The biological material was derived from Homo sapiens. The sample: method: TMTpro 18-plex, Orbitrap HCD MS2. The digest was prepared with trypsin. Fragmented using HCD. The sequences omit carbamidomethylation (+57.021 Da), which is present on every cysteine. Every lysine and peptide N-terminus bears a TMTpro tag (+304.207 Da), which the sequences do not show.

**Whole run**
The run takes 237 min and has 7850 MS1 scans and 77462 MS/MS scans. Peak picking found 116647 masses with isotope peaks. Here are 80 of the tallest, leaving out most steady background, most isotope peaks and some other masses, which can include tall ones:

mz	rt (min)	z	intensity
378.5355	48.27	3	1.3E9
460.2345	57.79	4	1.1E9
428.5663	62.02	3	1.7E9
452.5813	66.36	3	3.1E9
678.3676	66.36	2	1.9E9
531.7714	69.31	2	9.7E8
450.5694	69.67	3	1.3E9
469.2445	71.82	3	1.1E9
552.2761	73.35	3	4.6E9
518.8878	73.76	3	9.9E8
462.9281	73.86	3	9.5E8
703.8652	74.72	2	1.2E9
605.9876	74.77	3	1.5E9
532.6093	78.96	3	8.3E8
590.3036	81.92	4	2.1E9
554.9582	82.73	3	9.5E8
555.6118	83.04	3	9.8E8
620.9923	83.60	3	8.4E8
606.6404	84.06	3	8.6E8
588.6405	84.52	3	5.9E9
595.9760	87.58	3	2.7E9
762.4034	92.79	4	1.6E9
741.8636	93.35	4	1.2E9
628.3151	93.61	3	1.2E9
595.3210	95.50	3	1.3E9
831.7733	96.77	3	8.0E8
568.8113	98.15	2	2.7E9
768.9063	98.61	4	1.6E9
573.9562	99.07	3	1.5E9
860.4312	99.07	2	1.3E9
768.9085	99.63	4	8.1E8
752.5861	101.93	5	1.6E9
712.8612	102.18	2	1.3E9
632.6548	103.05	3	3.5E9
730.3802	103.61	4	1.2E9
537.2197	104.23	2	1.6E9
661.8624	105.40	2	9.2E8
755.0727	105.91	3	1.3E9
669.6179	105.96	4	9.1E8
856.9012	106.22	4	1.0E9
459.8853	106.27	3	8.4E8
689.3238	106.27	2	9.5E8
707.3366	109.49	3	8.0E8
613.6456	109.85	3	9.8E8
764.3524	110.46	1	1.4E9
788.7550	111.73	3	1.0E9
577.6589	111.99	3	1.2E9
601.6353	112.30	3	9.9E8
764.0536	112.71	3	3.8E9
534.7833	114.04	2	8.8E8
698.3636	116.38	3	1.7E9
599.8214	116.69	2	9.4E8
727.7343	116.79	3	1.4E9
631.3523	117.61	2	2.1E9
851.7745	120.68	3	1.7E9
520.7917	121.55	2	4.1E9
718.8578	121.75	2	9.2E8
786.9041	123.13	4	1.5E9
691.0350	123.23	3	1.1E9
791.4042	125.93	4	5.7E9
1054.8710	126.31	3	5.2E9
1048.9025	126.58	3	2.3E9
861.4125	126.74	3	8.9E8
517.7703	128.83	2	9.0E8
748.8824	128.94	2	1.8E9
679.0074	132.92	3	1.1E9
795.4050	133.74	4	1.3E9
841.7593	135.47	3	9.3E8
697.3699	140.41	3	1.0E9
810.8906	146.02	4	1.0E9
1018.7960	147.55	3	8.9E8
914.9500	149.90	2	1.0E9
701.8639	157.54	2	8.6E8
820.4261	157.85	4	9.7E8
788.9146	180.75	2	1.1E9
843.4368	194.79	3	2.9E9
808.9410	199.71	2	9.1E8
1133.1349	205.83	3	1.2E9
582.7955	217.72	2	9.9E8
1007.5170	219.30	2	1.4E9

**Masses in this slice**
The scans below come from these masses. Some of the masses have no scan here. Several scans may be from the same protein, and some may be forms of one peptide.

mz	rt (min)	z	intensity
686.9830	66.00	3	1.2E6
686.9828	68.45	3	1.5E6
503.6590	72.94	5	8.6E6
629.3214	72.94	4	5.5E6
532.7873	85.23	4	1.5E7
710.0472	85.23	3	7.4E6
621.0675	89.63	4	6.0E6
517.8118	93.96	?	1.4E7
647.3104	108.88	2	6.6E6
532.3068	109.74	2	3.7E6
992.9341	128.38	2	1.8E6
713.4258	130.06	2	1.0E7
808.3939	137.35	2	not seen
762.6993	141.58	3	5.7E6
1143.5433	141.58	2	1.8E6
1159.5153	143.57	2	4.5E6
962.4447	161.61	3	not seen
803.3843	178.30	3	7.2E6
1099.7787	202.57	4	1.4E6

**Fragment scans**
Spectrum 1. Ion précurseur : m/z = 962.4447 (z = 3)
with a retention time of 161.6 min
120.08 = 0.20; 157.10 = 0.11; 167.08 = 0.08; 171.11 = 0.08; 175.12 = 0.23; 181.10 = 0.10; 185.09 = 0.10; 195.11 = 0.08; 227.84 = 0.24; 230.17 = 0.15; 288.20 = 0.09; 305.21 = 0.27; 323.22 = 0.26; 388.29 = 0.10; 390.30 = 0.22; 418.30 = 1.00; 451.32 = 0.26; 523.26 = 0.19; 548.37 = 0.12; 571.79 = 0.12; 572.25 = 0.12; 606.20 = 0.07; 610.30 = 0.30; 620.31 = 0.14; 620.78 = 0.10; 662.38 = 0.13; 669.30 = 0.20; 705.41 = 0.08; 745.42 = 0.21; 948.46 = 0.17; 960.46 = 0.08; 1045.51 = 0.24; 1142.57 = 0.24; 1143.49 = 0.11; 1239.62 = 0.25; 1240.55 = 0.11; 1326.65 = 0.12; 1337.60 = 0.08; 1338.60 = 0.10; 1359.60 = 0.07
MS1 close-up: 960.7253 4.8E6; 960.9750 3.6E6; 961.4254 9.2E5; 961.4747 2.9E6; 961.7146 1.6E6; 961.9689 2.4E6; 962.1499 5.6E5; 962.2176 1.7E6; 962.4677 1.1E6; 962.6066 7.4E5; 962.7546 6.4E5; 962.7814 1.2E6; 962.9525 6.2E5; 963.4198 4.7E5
Peptide: IPM[Oxidation]T[Phospho]PTSSFVSPPPPTAS[Phospho]PHSNR
Conf.: low
Close rivals: IPM[Oxidation]TPTS[Phospho]SFVSPPPPTAS[Phospho]PHSNR - very low; IPM[Oxidation]TPTSS[Phospho]FVSPPPPTAS[Phospho]PHSNR - very low; IPM[Oxidation]TPT[Phospho]SSFVSPPPPTAS[Phospho]PHSNR - very low
From: Interferon regulatory factor 2-binding protein 2 (IRF2BP2, Q7Z5L9), if the peptide is right
Fragment matches for the first candidate: 120.08 Imm-F; 157.10 internal SP-CO; 167.08 internal SP-H2O; 175.12 y1; 185.09 internal SP; 195.11 internal PP; 305.21 cleaved tag; 390.30 a1; 418.30 b1; 523.26 y10-H3PO4++; 571.79 y11-H3PO4++; 572.25 y10++; 610.30 y5; 620.31 y12-H3PO4++; 620.78 y11++; 662.38 b3; 669.30 y12++; 745.42 b4-H3PO4; 948.46 y9-H3PO4; 1045.51 y10-H3PO4; 1142.57 y11-H3PO4; 1143.49 y10; 1239.62 y12-H3PO4; 1240.55 y11; 1326.65 y13-H3PO4; 1337.60 y12; 1338.60 y12 M+1

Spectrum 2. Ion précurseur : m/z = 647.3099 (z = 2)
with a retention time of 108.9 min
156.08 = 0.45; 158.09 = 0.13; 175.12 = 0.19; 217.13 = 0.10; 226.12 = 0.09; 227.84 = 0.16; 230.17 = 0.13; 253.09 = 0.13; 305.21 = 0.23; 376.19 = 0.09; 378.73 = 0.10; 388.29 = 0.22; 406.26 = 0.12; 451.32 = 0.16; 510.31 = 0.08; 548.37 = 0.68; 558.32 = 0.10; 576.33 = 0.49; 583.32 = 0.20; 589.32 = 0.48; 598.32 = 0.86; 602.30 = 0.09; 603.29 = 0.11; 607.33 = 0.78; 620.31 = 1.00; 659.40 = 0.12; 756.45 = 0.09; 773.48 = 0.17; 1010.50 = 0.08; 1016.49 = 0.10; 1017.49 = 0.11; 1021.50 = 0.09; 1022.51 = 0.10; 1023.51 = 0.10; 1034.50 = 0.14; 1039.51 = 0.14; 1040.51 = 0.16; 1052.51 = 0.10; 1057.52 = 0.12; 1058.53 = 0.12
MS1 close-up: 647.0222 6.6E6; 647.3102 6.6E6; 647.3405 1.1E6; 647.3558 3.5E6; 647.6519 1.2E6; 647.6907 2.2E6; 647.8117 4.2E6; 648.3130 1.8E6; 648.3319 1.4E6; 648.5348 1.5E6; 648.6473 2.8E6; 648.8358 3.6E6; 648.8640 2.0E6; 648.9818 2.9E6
Peptide: TST[Phospho]PFGSGR
Conf.: moderate
Close rivals: TS[Phospho]TPFGSGR - very low
From: M-phase-specific PLK1-interacting protein (MPLKIP, Q8TAP9)
Fragment matches for the first candidate: 158.09 y1-NH3; 175.12 y1; 305.21 cleaved tag; 376.19 y4; 406.26 b1; 576.33 b3-H3PO4; 598.32 precursor-H3PO4++; 602.30 y6-H2O; 603.29 y6-NH3; 620.31 y6

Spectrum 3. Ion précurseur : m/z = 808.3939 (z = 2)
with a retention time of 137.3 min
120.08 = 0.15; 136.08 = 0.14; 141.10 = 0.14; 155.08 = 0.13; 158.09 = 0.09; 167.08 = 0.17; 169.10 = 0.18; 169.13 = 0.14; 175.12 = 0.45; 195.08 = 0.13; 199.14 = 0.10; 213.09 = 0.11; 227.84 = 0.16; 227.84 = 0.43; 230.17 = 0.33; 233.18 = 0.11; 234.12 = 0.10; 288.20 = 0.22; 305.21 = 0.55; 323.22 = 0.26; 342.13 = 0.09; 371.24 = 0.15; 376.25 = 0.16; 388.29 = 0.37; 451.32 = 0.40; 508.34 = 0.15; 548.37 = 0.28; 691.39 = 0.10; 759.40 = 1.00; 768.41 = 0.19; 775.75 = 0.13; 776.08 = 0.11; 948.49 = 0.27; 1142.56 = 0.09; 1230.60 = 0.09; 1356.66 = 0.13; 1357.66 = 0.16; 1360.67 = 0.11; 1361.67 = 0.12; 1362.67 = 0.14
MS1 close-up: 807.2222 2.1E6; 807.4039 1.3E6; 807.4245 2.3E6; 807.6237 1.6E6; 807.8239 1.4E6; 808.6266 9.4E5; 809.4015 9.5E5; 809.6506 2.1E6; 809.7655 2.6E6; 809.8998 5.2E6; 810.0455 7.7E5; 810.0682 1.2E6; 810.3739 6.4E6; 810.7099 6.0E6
Peptide: AWGPTSQDT[Phospho]IR
Conf.: high
Close rivals: none found
From: UBX domain-containing protein 6 (UBXN6, Q9BZV1)
Fragment matches: 158.09 y1-NH3; 175.12 y1; 288.20 y2; 305.21 cleaved tag; 371.24 y3-H3PO4; 376.25 b1; 759.40 precursor-H3PO4++; 1142.56 y10-H3PO4; 1230.60 b9-H3PO4

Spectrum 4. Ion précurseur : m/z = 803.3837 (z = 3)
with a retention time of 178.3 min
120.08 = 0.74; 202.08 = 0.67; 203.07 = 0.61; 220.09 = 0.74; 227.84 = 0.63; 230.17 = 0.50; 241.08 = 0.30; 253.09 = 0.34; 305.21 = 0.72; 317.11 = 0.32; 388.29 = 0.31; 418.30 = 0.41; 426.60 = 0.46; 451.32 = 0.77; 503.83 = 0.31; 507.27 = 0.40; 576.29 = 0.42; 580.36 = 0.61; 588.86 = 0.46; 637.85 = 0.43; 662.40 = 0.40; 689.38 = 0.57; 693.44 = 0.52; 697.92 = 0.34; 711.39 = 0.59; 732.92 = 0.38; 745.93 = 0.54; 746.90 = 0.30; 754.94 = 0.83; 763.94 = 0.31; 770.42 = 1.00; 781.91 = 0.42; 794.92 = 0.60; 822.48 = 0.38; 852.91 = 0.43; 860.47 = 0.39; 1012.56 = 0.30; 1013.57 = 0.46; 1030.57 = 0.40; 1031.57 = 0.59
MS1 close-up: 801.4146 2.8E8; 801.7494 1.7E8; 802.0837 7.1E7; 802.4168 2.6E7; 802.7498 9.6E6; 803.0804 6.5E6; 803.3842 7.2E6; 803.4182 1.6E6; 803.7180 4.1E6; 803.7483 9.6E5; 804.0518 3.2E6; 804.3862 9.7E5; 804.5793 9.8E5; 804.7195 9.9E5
Peptide: LKSS[Phospho]TS[Phospho]FANIQENSN
Conf.: very low
Close rivals: LKS[Phospho]STS[Phospho]FANIQENSN - very low; LKSS[Phospho]T[Phospho]SFANIQENSN - very low; LKS[Phospho]ST[Phospho]SFANIQENSN - very low
From: Osteopetrosis-associated transmembrane protein 1 (OSTM1, Q86WC4)
Fragment matches for the first candidate: 120.08 Imm-F; 202.08 y2-H2O; 203.07 y2-NH3; 220.09 y2; 305.21 cleaved tag; 317.11 y3-NH3; 418.30 b1; 503.83 b4-H3PO4++; 637.85 b6-H3PO4++; 711.39 b7-H3PO4++; 746.90 b8-H3PO4++; 852.91 b9++; 860.47 b10-H3PO4++

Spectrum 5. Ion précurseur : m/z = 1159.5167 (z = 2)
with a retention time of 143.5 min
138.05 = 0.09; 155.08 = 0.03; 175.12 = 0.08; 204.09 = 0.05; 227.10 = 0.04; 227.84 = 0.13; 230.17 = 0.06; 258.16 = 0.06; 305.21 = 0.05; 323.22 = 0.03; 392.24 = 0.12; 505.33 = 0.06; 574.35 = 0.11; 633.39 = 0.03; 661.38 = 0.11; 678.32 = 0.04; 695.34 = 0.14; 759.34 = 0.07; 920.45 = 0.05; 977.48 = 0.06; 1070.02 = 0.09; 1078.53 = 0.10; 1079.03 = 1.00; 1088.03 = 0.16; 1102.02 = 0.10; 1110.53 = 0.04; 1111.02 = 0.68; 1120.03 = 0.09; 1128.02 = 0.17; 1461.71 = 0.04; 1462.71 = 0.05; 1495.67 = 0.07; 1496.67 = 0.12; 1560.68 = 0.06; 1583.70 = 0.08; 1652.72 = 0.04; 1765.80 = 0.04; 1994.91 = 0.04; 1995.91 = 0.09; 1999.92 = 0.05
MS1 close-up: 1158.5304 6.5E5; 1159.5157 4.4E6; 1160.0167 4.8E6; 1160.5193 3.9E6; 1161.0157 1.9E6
Peptide: SLS[Phospho]SPNCFGPQPGGPEM[Oxidation]R
Conf.: low
Close rivals: SLSS[Phospho]PNCFGPQPGGPEM[Oxidation]R - very low
From: Uncharacterized protein C6orf132 (C6orf132, Q5T0Z8)
Fragment matches for the first candidate: 175.12 y1; 258.16 y2-CH4SO; 305.21 cleaved tag; 392.24 b1; 505.33 b2; 574.35 b3-H3PO4; 661.38 b4-H3PO4; 695.34 y7-CH4SO; 759.34 y7; 920.45 y9-CH4SO; 977.48 y10-CH4SO; 1110.53 precursor-H3PO4++; 1461.71 b11-H3PO4; 1462.71 b11-H3PO4 M+1; 1495.67 y14-CH4SO; 1496.67 y14-CH4SO M+1

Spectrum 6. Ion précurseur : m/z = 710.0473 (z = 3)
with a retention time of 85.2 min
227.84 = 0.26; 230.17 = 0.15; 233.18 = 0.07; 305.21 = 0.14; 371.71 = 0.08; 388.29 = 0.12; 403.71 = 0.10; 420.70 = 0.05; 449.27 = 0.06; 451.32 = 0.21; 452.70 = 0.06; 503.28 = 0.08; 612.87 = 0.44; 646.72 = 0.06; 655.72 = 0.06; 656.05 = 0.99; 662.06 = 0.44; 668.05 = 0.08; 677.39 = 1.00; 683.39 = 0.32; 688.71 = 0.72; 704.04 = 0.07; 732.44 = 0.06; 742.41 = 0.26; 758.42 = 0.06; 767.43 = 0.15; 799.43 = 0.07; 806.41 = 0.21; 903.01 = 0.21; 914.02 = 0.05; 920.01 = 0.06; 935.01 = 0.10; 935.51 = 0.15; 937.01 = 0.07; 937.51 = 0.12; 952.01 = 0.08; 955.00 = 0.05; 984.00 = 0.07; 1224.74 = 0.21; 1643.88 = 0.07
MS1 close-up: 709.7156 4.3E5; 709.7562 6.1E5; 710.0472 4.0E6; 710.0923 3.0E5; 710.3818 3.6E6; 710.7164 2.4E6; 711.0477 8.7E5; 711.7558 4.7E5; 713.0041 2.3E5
Peptide: M[Oxidation]DRT[Phospho]PEKDK
Conf.: high
Close rivals: none found
From: E3 ubiquitin-protein ligase RBBP6 (RBBP6, Q7Z6E9)
Fragment matches: 305.21 cleaved tag; 403.71 b4-H3PO4++; 451.32 y1; 452.70 b4++; 503.28 b2-CH4SO; 612.87 y5++; 677.39 precursor-H3PO4+++; 688.71 precursor-CH4SO+++; 704.04 precursor-H2O+++; 732.44 y7-H3PO4++; 806.41 b4-H3PO4; 1224.74 y5

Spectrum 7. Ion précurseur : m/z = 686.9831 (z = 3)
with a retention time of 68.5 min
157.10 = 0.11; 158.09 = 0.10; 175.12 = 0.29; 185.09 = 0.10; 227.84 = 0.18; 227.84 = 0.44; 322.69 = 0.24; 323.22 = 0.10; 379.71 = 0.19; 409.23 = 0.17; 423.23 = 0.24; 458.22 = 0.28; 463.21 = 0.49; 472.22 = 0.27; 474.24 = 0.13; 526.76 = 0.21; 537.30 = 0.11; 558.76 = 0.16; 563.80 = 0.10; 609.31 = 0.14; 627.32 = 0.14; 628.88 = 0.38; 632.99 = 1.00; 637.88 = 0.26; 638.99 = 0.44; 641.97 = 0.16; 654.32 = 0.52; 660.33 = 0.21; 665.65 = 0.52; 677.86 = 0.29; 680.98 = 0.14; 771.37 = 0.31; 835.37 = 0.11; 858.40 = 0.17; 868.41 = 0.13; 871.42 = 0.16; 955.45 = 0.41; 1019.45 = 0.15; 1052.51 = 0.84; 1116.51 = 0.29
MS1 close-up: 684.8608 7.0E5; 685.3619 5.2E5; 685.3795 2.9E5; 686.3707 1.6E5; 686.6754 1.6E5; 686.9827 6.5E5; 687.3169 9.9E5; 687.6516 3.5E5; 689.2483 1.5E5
Peptide: RNS[Phospho]NSPPSPSSM[Oxidation]NQR
Conf.: high
Close rivals: RNSNS[Phospho]PPSPSSM[Oxidation]NQR - very low
From: Interferon regulatory factor 2-binding protein 2 (IRF2BP2, Q7Z5L9)
Fragment matches for the first candidate: 158.09 y1-NH3; 175.12 y1; 322.69 b3-H3PO4++; 379.71 b4-H3PO4++; 423.23 b5-H3PO4++; 463.21 b5-H2O++; 472.22 b5++; 526.76 y10-CH4SO++; 558.76 y10++; 563.80 b8-H3PO4++; 654.32 precursor-H3PO4+++; 665.65 precursor-CH4SO+++; 680.98 precursor-H2O+++; 771.37 y7-CH4SO; 835.37 y7; 858.40 y8-CH4SO; 955.45 y9-CH4SO; 1019.45 y9; 1052.51 y10-CH4SO; 1116.51 y10

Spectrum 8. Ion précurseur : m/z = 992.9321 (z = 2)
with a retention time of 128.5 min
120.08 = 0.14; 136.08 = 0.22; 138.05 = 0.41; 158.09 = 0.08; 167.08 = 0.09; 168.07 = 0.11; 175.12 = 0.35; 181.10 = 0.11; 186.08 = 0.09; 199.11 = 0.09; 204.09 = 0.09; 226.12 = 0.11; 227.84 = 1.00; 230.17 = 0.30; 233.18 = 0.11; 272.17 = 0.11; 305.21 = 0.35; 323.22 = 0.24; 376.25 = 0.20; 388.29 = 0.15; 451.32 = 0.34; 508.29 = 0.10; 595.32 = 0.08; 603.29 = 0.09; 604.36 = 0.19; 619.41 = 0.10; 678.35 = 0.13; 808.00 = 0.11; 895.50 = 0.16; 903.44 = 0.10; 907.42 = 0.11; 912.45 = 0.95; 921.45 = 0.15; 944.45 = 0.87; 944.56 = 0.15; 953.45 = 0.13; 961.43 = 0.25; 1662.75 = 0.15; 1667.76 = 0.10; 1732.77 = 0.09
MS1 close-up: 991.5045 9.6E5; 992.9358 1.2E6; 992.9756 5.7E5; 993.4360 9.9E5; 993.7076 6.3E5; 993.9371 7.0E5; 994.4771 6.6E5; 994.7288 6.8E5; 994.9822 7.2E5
Peptide: ALDQS[Phospho]DNDM[Oxidation]SAVYR
Conf.: high
Close rivals: none found
From: Cytokine-like nuclear factor N-PAC (GLYR1, Q49A26)
Fragment matches: 136.08 Imm-Y; 158.09 y1-NH3; 175.12 y1; 305.21 cleaved tag; 376.25 b1; 508.29 y4; 595.32 y5; 604.36 b3; 678.35 y6-CH4SO; 907.42 y8-CH4SO

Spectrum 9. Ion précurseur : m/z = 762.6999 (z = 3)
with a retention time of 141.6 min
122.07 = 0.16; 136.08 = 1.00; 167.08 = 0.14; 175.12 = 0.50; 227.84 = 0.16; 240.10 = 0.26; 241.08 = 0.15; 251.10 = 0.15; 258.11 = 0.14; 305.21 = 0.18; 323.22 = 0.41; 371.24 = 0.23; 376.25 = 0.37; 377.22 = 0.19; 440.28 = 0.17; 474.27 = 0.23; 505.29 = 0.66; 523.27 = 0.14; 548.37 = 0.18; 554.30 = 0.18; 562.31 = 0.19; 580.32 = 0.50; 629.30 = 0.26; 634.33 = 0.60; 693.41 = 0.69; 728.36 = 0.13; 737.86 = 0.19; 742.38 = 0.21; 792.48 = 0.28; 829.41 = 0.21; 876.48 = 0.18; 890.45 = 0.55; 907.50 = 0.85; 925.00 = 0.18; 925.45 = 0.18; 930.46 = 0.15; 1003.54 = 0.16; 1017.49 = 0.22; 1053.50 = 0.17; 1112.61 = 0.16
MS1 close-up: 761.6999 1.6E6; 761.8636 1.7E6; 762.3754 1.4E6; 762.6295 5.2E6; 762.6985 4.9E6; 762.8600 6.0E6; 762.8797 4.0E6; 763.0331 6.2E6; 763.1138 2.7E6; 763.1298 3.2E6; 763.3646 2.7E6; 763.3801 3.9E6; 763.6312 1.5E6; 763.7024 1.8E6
Peptide: SSTLVDYTSTSSTGGS[Phospho]PVR
Conf.: high
Close rivals: none found
From: E3 ubiquitin-protein ligase RBBP6 (RBBP6, Q7Z6E9)
Fragment matches: 136.08 Imm-Y; 175.12 y1; 305.21 cleaved tag; 371.24 y3; 554.30 y6-H3PO4; 562.31 b3-H2O; 580.32 b3; 693.41 b4; 742.38 y8-H3PO4; 792.48 b5; 829.41 y9-H3PO4; 907.50 b6; 930.46 y10-H3PO4; 1017.49 y11-H3PO4

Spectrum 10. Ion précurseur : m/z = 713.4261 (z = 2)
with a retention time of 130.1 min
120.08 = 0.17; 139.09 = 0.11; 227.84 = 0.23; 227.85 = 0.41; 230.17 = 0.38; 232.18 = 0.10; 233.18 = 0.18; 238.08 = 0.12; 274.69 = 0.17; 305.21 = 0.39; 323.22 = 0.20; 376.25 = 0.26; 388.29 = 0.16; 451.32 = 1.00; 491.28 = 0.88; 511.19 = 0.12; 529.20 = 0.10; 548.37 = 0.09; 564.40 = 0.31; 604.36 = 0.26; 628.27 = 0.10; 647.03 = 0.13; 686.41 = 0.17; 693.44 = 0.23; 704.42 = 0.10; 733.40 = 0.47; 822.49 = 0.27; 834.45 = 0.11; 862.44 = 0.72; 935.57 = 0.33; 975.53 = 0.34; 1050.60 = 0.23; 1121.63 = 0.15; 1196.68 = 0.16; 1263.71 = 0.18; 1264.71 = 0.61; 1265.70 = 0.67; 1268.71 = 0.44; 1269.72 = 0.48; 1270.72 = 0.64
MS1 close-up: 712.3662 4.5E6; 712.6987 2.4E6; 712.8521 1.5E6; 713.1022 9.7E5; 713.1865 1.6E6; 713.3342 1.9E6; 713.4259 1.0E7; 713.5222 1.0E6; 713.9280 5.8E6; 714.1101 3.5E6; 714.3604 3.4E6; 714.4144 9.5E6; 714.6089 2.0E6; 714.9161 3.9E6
Peptide: ADIEEIK
Conf.: very high
Close rivals: none found
From: Nucleobindin-2 (NUCB2, P80303)
Fragment matches: 305.21 cleaved tag; 376.25 b1; 451.32 y1; 491.28 b2; 564.40 y2; 604.36 b3; 693.44 y3; 704.42 precursor-H2O++; 733.40 b4; 822.49 y4; 834.45 a5; 862.44 b5; 935.57 y5; 975.53 b6; 1050.60 y6

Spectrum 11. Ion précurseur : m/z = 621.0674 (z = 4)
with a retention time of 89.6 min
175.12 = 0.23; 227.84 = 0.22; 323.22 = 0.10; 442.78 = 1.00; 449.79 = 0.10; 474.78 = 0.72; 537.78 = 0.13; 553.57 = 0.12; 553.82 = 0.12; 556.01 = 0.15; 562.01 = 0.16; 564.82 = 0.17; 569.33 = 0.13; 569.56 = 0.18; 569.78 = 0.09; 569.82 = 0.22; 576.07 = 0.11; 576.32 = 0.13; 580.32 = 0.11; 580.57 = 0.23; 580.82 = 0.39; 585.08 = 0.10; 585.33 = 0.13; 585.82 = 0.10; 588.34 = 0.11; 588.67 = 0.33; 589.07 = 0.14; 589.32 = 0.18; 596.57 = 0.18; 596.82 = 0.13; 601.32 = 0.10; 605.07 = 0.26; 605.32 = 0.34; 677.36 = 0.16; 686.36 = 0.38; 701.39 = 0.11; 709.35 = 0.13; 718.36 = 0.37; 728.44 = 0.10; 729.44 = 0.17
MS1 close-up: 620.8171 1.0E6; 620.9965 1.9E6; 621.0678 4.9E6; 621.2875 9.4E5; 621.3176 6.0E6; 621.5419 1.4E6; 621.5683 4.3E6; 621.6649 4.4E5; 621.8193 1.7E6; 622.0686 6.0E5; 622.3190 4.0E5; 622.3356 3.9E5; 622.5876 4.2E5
Peptide: RQEM[Oxidation]ESGITT[Phospho]PPKM[Oxidation]R
Conf.: low
Close rivals: RQEM[Oxidation]ESGIT[Phospho]TPPKM[Oxidation]R - very low
From: Neurofibromin (NF1, P21359), if the peptide is right
Fragment matches for the first candidate: 175.12 y1; 442.78 y5-CH4SO++; 474.78 y5++; 569.78 b7++; 596.57 precursor-H3PO4++++; 596.82 precursor-H3PO4++++ M+1; 605.07 precursor-CH4SO++++; 605.32 precursor-CH4SO++++ M+1; 701.39 b3-NH3; 718.36 b10-H3PO4++

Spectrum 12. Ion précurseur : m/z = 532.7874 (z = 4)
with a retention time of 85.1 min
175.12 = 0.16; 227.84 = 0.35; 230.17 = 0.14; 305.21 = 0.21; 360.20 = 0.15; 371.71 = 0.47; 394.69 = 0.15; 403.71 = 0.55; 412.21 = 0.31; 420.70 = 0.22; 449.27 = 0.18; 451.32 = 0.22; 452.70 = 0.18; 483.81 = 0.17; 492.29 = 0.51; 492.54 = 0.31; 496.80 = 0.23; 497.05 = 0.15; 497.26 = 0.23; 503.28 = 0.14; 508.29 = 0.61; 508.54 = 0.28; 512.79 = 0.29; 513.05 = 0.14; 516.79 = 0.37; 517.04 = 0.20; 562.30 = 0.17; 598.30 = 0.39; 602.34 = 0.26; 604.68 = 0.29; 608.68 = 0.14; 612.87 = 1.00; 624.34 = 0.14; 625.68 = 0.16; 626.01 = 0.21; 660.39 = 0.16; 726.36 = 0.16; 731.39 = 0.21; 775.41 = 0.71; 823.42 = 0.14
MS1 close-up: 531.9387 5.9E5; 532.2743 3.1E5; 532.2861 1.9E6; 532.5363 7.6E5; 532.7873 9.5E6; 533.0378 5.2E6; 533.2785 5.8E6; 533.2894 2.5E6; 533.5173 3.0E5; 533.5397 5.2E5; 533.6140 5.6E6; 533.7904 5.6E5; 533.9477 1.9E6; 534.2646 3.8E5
Same neutral mass as scan 6, at another charge and at about the same time. The peaks in common include that scan's b4++, y1 and y5++.
Peptide: M[Oxidation]DRT[Phospho]PEKDK
Conf.: high
Close rivals: none found
From: E3 ubiquitin-protein ligase RBBP6 (RBBP6, Q7Z6E9)
Fragment matches: 305.21 cleaved tag; 403.71 b4-H3PO4++; 451.32 y1; 452.70 b4++; 503.28 b2-CH4SO; 508.29 precursor-H3PO4++++; 508.54 precursor-H3PO4++++ M+1; 516.79 precursor-CH4SO++++; 517.04 precursor-CH4SO++++ M+1; 612.87 y5++

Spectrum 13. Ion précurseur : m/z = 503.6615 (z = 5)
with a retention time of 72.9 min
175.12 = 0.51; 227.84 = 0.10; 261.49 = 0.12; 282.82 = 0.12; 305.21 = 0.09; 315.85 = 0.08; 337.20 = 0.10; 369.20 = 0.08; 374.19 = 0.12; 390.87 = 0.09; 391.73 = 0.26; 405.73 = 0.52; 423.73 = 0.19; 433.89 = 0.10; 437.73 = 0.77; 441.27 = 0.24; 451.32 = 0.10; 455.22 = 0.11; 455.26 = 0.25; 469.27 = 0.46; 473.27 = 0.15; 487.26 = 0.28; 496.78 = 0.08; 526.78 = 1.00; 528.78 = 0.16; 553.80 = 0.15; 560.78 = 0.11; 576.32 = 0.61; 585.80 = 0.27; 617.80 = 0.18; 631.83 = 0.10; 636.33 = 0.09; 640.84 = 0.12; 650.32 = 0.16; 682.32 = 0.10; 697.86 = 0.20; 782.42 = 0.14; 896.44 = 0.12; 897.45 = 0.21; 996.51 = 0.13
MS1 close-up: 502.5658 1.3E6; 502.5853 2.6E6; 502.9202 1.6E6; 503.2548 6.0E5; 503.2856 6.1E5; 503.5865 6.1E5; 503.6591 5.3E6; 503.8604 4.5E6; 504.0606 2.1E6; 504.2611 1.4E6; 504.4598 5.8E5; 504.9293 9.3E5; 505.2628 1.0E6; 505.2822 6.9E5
Peptide: M[Oxidation]REHVM[Oxidation]NEVDTNKDR
Conf.: very high
Close rivals: none found
From: Nucleobindin-2 (NUCB2, P80303)
Fragment matches: 175.12 y1; 305.21 cleaved tag; 369.20 b3++; 374.19 b6+++; 437.73 b4++; 455.22 b8+++; 469.27 y5++; 487.26 b5++; 526.78 y6++; 560.78 b6++; 576.32 y7++; 617.80 b7++; 631.83 y8-H2O++; 640.84 y8++; 682.32 b8++; 697.86 y9++

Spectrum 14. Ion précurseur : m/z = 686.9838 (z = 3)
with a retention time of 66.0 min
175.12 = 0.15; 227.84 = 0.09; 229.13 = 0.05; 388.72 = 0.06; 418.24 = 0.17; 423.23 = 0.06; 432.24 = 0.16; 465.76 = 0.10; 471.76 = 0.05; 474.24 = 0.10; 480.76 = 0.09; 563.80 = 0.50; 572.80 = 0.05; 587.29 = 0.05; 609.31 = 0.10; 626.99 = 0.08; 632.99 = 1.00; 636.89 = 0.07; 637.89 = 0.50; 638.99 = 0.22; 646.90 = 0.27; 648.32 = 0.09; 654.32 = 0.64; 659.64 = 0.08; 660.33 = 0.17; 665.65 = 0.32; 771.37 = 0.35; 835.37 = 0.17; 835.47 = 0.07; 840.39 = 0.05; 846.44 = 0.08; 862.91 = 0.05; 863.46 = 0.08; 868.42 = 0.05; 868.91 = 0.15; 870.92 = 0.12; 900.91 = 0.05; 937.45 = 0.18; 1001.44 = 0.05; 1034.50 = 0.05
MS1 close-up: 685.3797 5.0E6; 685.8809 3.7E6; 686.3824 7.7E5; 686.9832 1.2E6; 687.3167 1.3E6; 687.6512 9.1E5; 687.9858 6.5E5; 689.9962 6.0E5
Peptide: RNSNSPPS[Phospho]PSSM[Oxidation]NQR
Conf.: high
Close rivals: none found
From: Interferon regulatory factor 2-binding protein 2 (IRF2BP2, Q7Z5L9)
Fragment matches: 175.12 y1; 388.72 b4++; 423.23 b5-H2O++; 432.24 b5++; 471.76 b6-H2O++; 480.76 b6++; 563.80 b8-H3PO4++; 587.29 y5-CH4SO; 654.32 precursor-H3PO4+++; 665.65 precursor-CH4SO+++; 771.37 y7-CH4SO; 835.37 y7; 835.47 a5; 846.44 b5-NH3; 863.46 b5; 1001.44 y9-H3PO4

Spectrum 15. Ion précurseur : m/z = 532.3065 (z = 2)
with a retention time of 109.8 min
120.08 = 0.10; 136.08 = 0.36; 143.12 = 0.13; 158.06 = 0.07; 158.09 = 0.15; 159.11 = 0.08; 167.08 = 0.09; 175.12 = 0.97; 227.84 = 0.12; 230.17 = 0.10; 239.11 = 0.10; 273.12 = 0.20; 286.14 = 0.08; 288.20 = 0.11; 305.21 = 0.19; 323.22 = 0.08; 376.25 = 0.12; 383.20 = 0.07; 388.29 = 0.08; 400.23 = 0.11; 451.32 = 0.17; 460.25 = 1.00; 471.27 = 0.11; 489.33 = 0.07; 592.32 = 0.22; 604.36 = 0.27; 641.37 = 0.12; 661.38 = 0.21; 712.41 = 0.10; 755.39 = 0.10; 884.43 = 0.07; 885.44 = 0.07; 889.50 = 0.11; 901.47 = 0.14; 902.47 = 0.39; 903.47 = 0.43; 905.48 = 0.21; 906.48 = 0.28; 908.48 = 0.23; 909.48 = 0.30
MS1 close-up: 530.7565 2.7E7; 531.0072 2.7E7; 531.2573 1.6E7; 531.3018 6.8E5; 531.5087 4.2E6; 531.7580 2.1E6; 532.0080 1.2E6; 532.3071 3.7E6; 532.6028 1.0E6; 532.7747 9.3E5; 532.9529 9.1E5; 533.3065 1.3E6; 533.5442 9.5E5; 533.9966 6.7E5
Peptide: AIDGLDR
Conf.: very high
Close rivals: none found
From: Aldo-keto reductase family 1 member C3 (AKR1C3, P42330)
Fragment matches: 158.09 y1-NH3; 175.12 y1; 273.12 y2-NH3; 286.14 internal IDG; 305.21 cleaved tag; 376.25 b1; 460.25 y4; 489.33 b2; 604.36 b3; 661.38 b4; 889.50 b6

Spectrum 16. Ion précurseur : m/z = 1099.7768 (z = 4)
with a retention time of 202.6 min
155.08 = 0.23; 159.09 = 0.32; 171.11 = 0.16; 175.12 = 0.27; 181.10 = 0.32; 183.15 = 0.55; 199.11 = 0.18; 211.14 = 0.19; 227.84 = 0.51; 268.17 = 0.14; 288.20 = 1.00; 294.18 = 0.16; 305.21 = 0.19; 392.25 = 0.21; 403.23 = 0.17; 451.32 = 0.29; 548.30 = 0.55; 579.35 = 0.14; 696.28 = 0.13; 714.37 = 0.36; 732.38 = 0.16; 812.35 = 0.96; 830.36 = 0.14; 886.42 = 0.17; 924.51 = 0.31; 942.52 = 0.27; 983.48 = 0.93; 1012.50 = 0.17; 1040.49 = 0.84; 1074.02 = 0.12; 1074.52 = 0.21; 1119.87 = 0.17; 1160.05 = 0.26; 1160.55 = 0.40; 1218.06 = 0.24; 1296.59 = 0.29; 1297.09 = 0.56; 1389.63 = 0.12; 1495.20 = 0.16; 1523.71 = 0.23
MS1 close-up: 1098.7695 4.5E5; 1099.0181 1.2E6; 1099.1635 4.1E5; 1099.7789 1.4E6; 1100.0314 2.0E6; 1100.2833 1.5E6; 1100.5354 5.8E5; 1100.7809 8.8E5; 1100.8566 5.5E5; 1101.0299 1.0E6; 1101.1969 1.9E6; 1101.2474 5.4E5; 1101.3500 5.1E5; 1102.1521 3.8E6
Peptide: unknown

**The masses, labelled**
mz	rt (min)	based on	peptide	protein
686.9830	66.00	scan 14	RNSNSPPS[Phospho]PSSM[Oxidation]NQR	IRF2BP2
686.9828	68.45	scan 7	RNS[Phospho]NSPPSPSSM[Oxidation]NQR (site uncertain)	IRF2BP2
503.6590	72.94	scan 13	M[Oxidation]REHVM[Oxidation]NEVDTNKDR	NUCB2
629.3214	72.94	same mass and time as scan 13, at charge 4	M[Oxidation]REHVM[Oxidation]NEVDTNKDR	NUCB2
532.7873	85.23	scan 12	M[Oxidation]DRT[Phospho]PEKDK	RBBP6
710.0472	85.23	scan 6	M[Oxidation]DRT[Phospho]PEKDK	RBBP6
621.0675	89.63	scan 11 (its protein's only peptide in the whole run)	RQEM[Oxidation]ESGITT[Phospho]PPKM[Oxidation]R (uncertain)	NF1, if the peptide is right (rests on one peptide)
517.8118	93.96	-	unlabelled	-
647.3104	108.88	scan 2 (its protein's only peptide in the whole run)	TST[Phospho]PFGSGR (site uncertain)	MPLKIP (rests on one peptide)
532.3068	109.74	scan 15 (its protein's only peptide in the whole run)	AIDGLDR	AKR1C3 (rests on one peptide)
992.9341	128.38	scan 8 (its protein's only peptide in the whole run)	ALDQS[Phospho]DNDM[Oxidation]SAVYR	GLYR1 (rests on one peptide)
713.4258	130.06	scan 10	ADIEEIK	NUCB2
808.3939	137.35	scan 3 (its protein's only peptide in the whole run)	AWGPTSQDT[Phospho]IR	UBXN6 (rests on one peptide)
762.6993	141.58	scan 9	SSTLVDYTSTSSTGGS[Phospho]PVR	RBBP6
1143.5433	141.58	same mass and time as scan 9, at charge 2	SSTLVDYTSTSSTGGS[Phospho]PVR	RBBP6
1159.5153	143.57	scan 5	SLS[Phospho]SPNCFGPQPGGPEM[Oxidation]R (site uncertain)	C6orf132
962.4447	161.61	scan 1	IPM[Oxidation]T[Phospho]PTSSFVSPPPPTAS[Phospho]PHSNR (uncertain)	IRF2BP2, if the peptide is right
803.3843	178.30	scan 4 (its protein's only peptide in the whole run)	LKSS[Phospho]TS[Phospho]FANIQENSN (site uncertain)	OSTM1 (rests on one peptide)
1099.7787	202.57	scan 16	unlabelled	-

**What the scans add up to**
- Scans 6, 9 and 12: 2 peptides of E3 ubiquitin-protein ligase RBBP6 (RBBP6, Q7Z6E9). These scans cover residues 1191-1199 and 1262-1280 of its 1792 residues.
- Scans 10 and 13: 2 peptides of Nucleobindin-2 (NUCB2, P80303). These scans cover residues 78-84 and 297-311 of its 420 residues.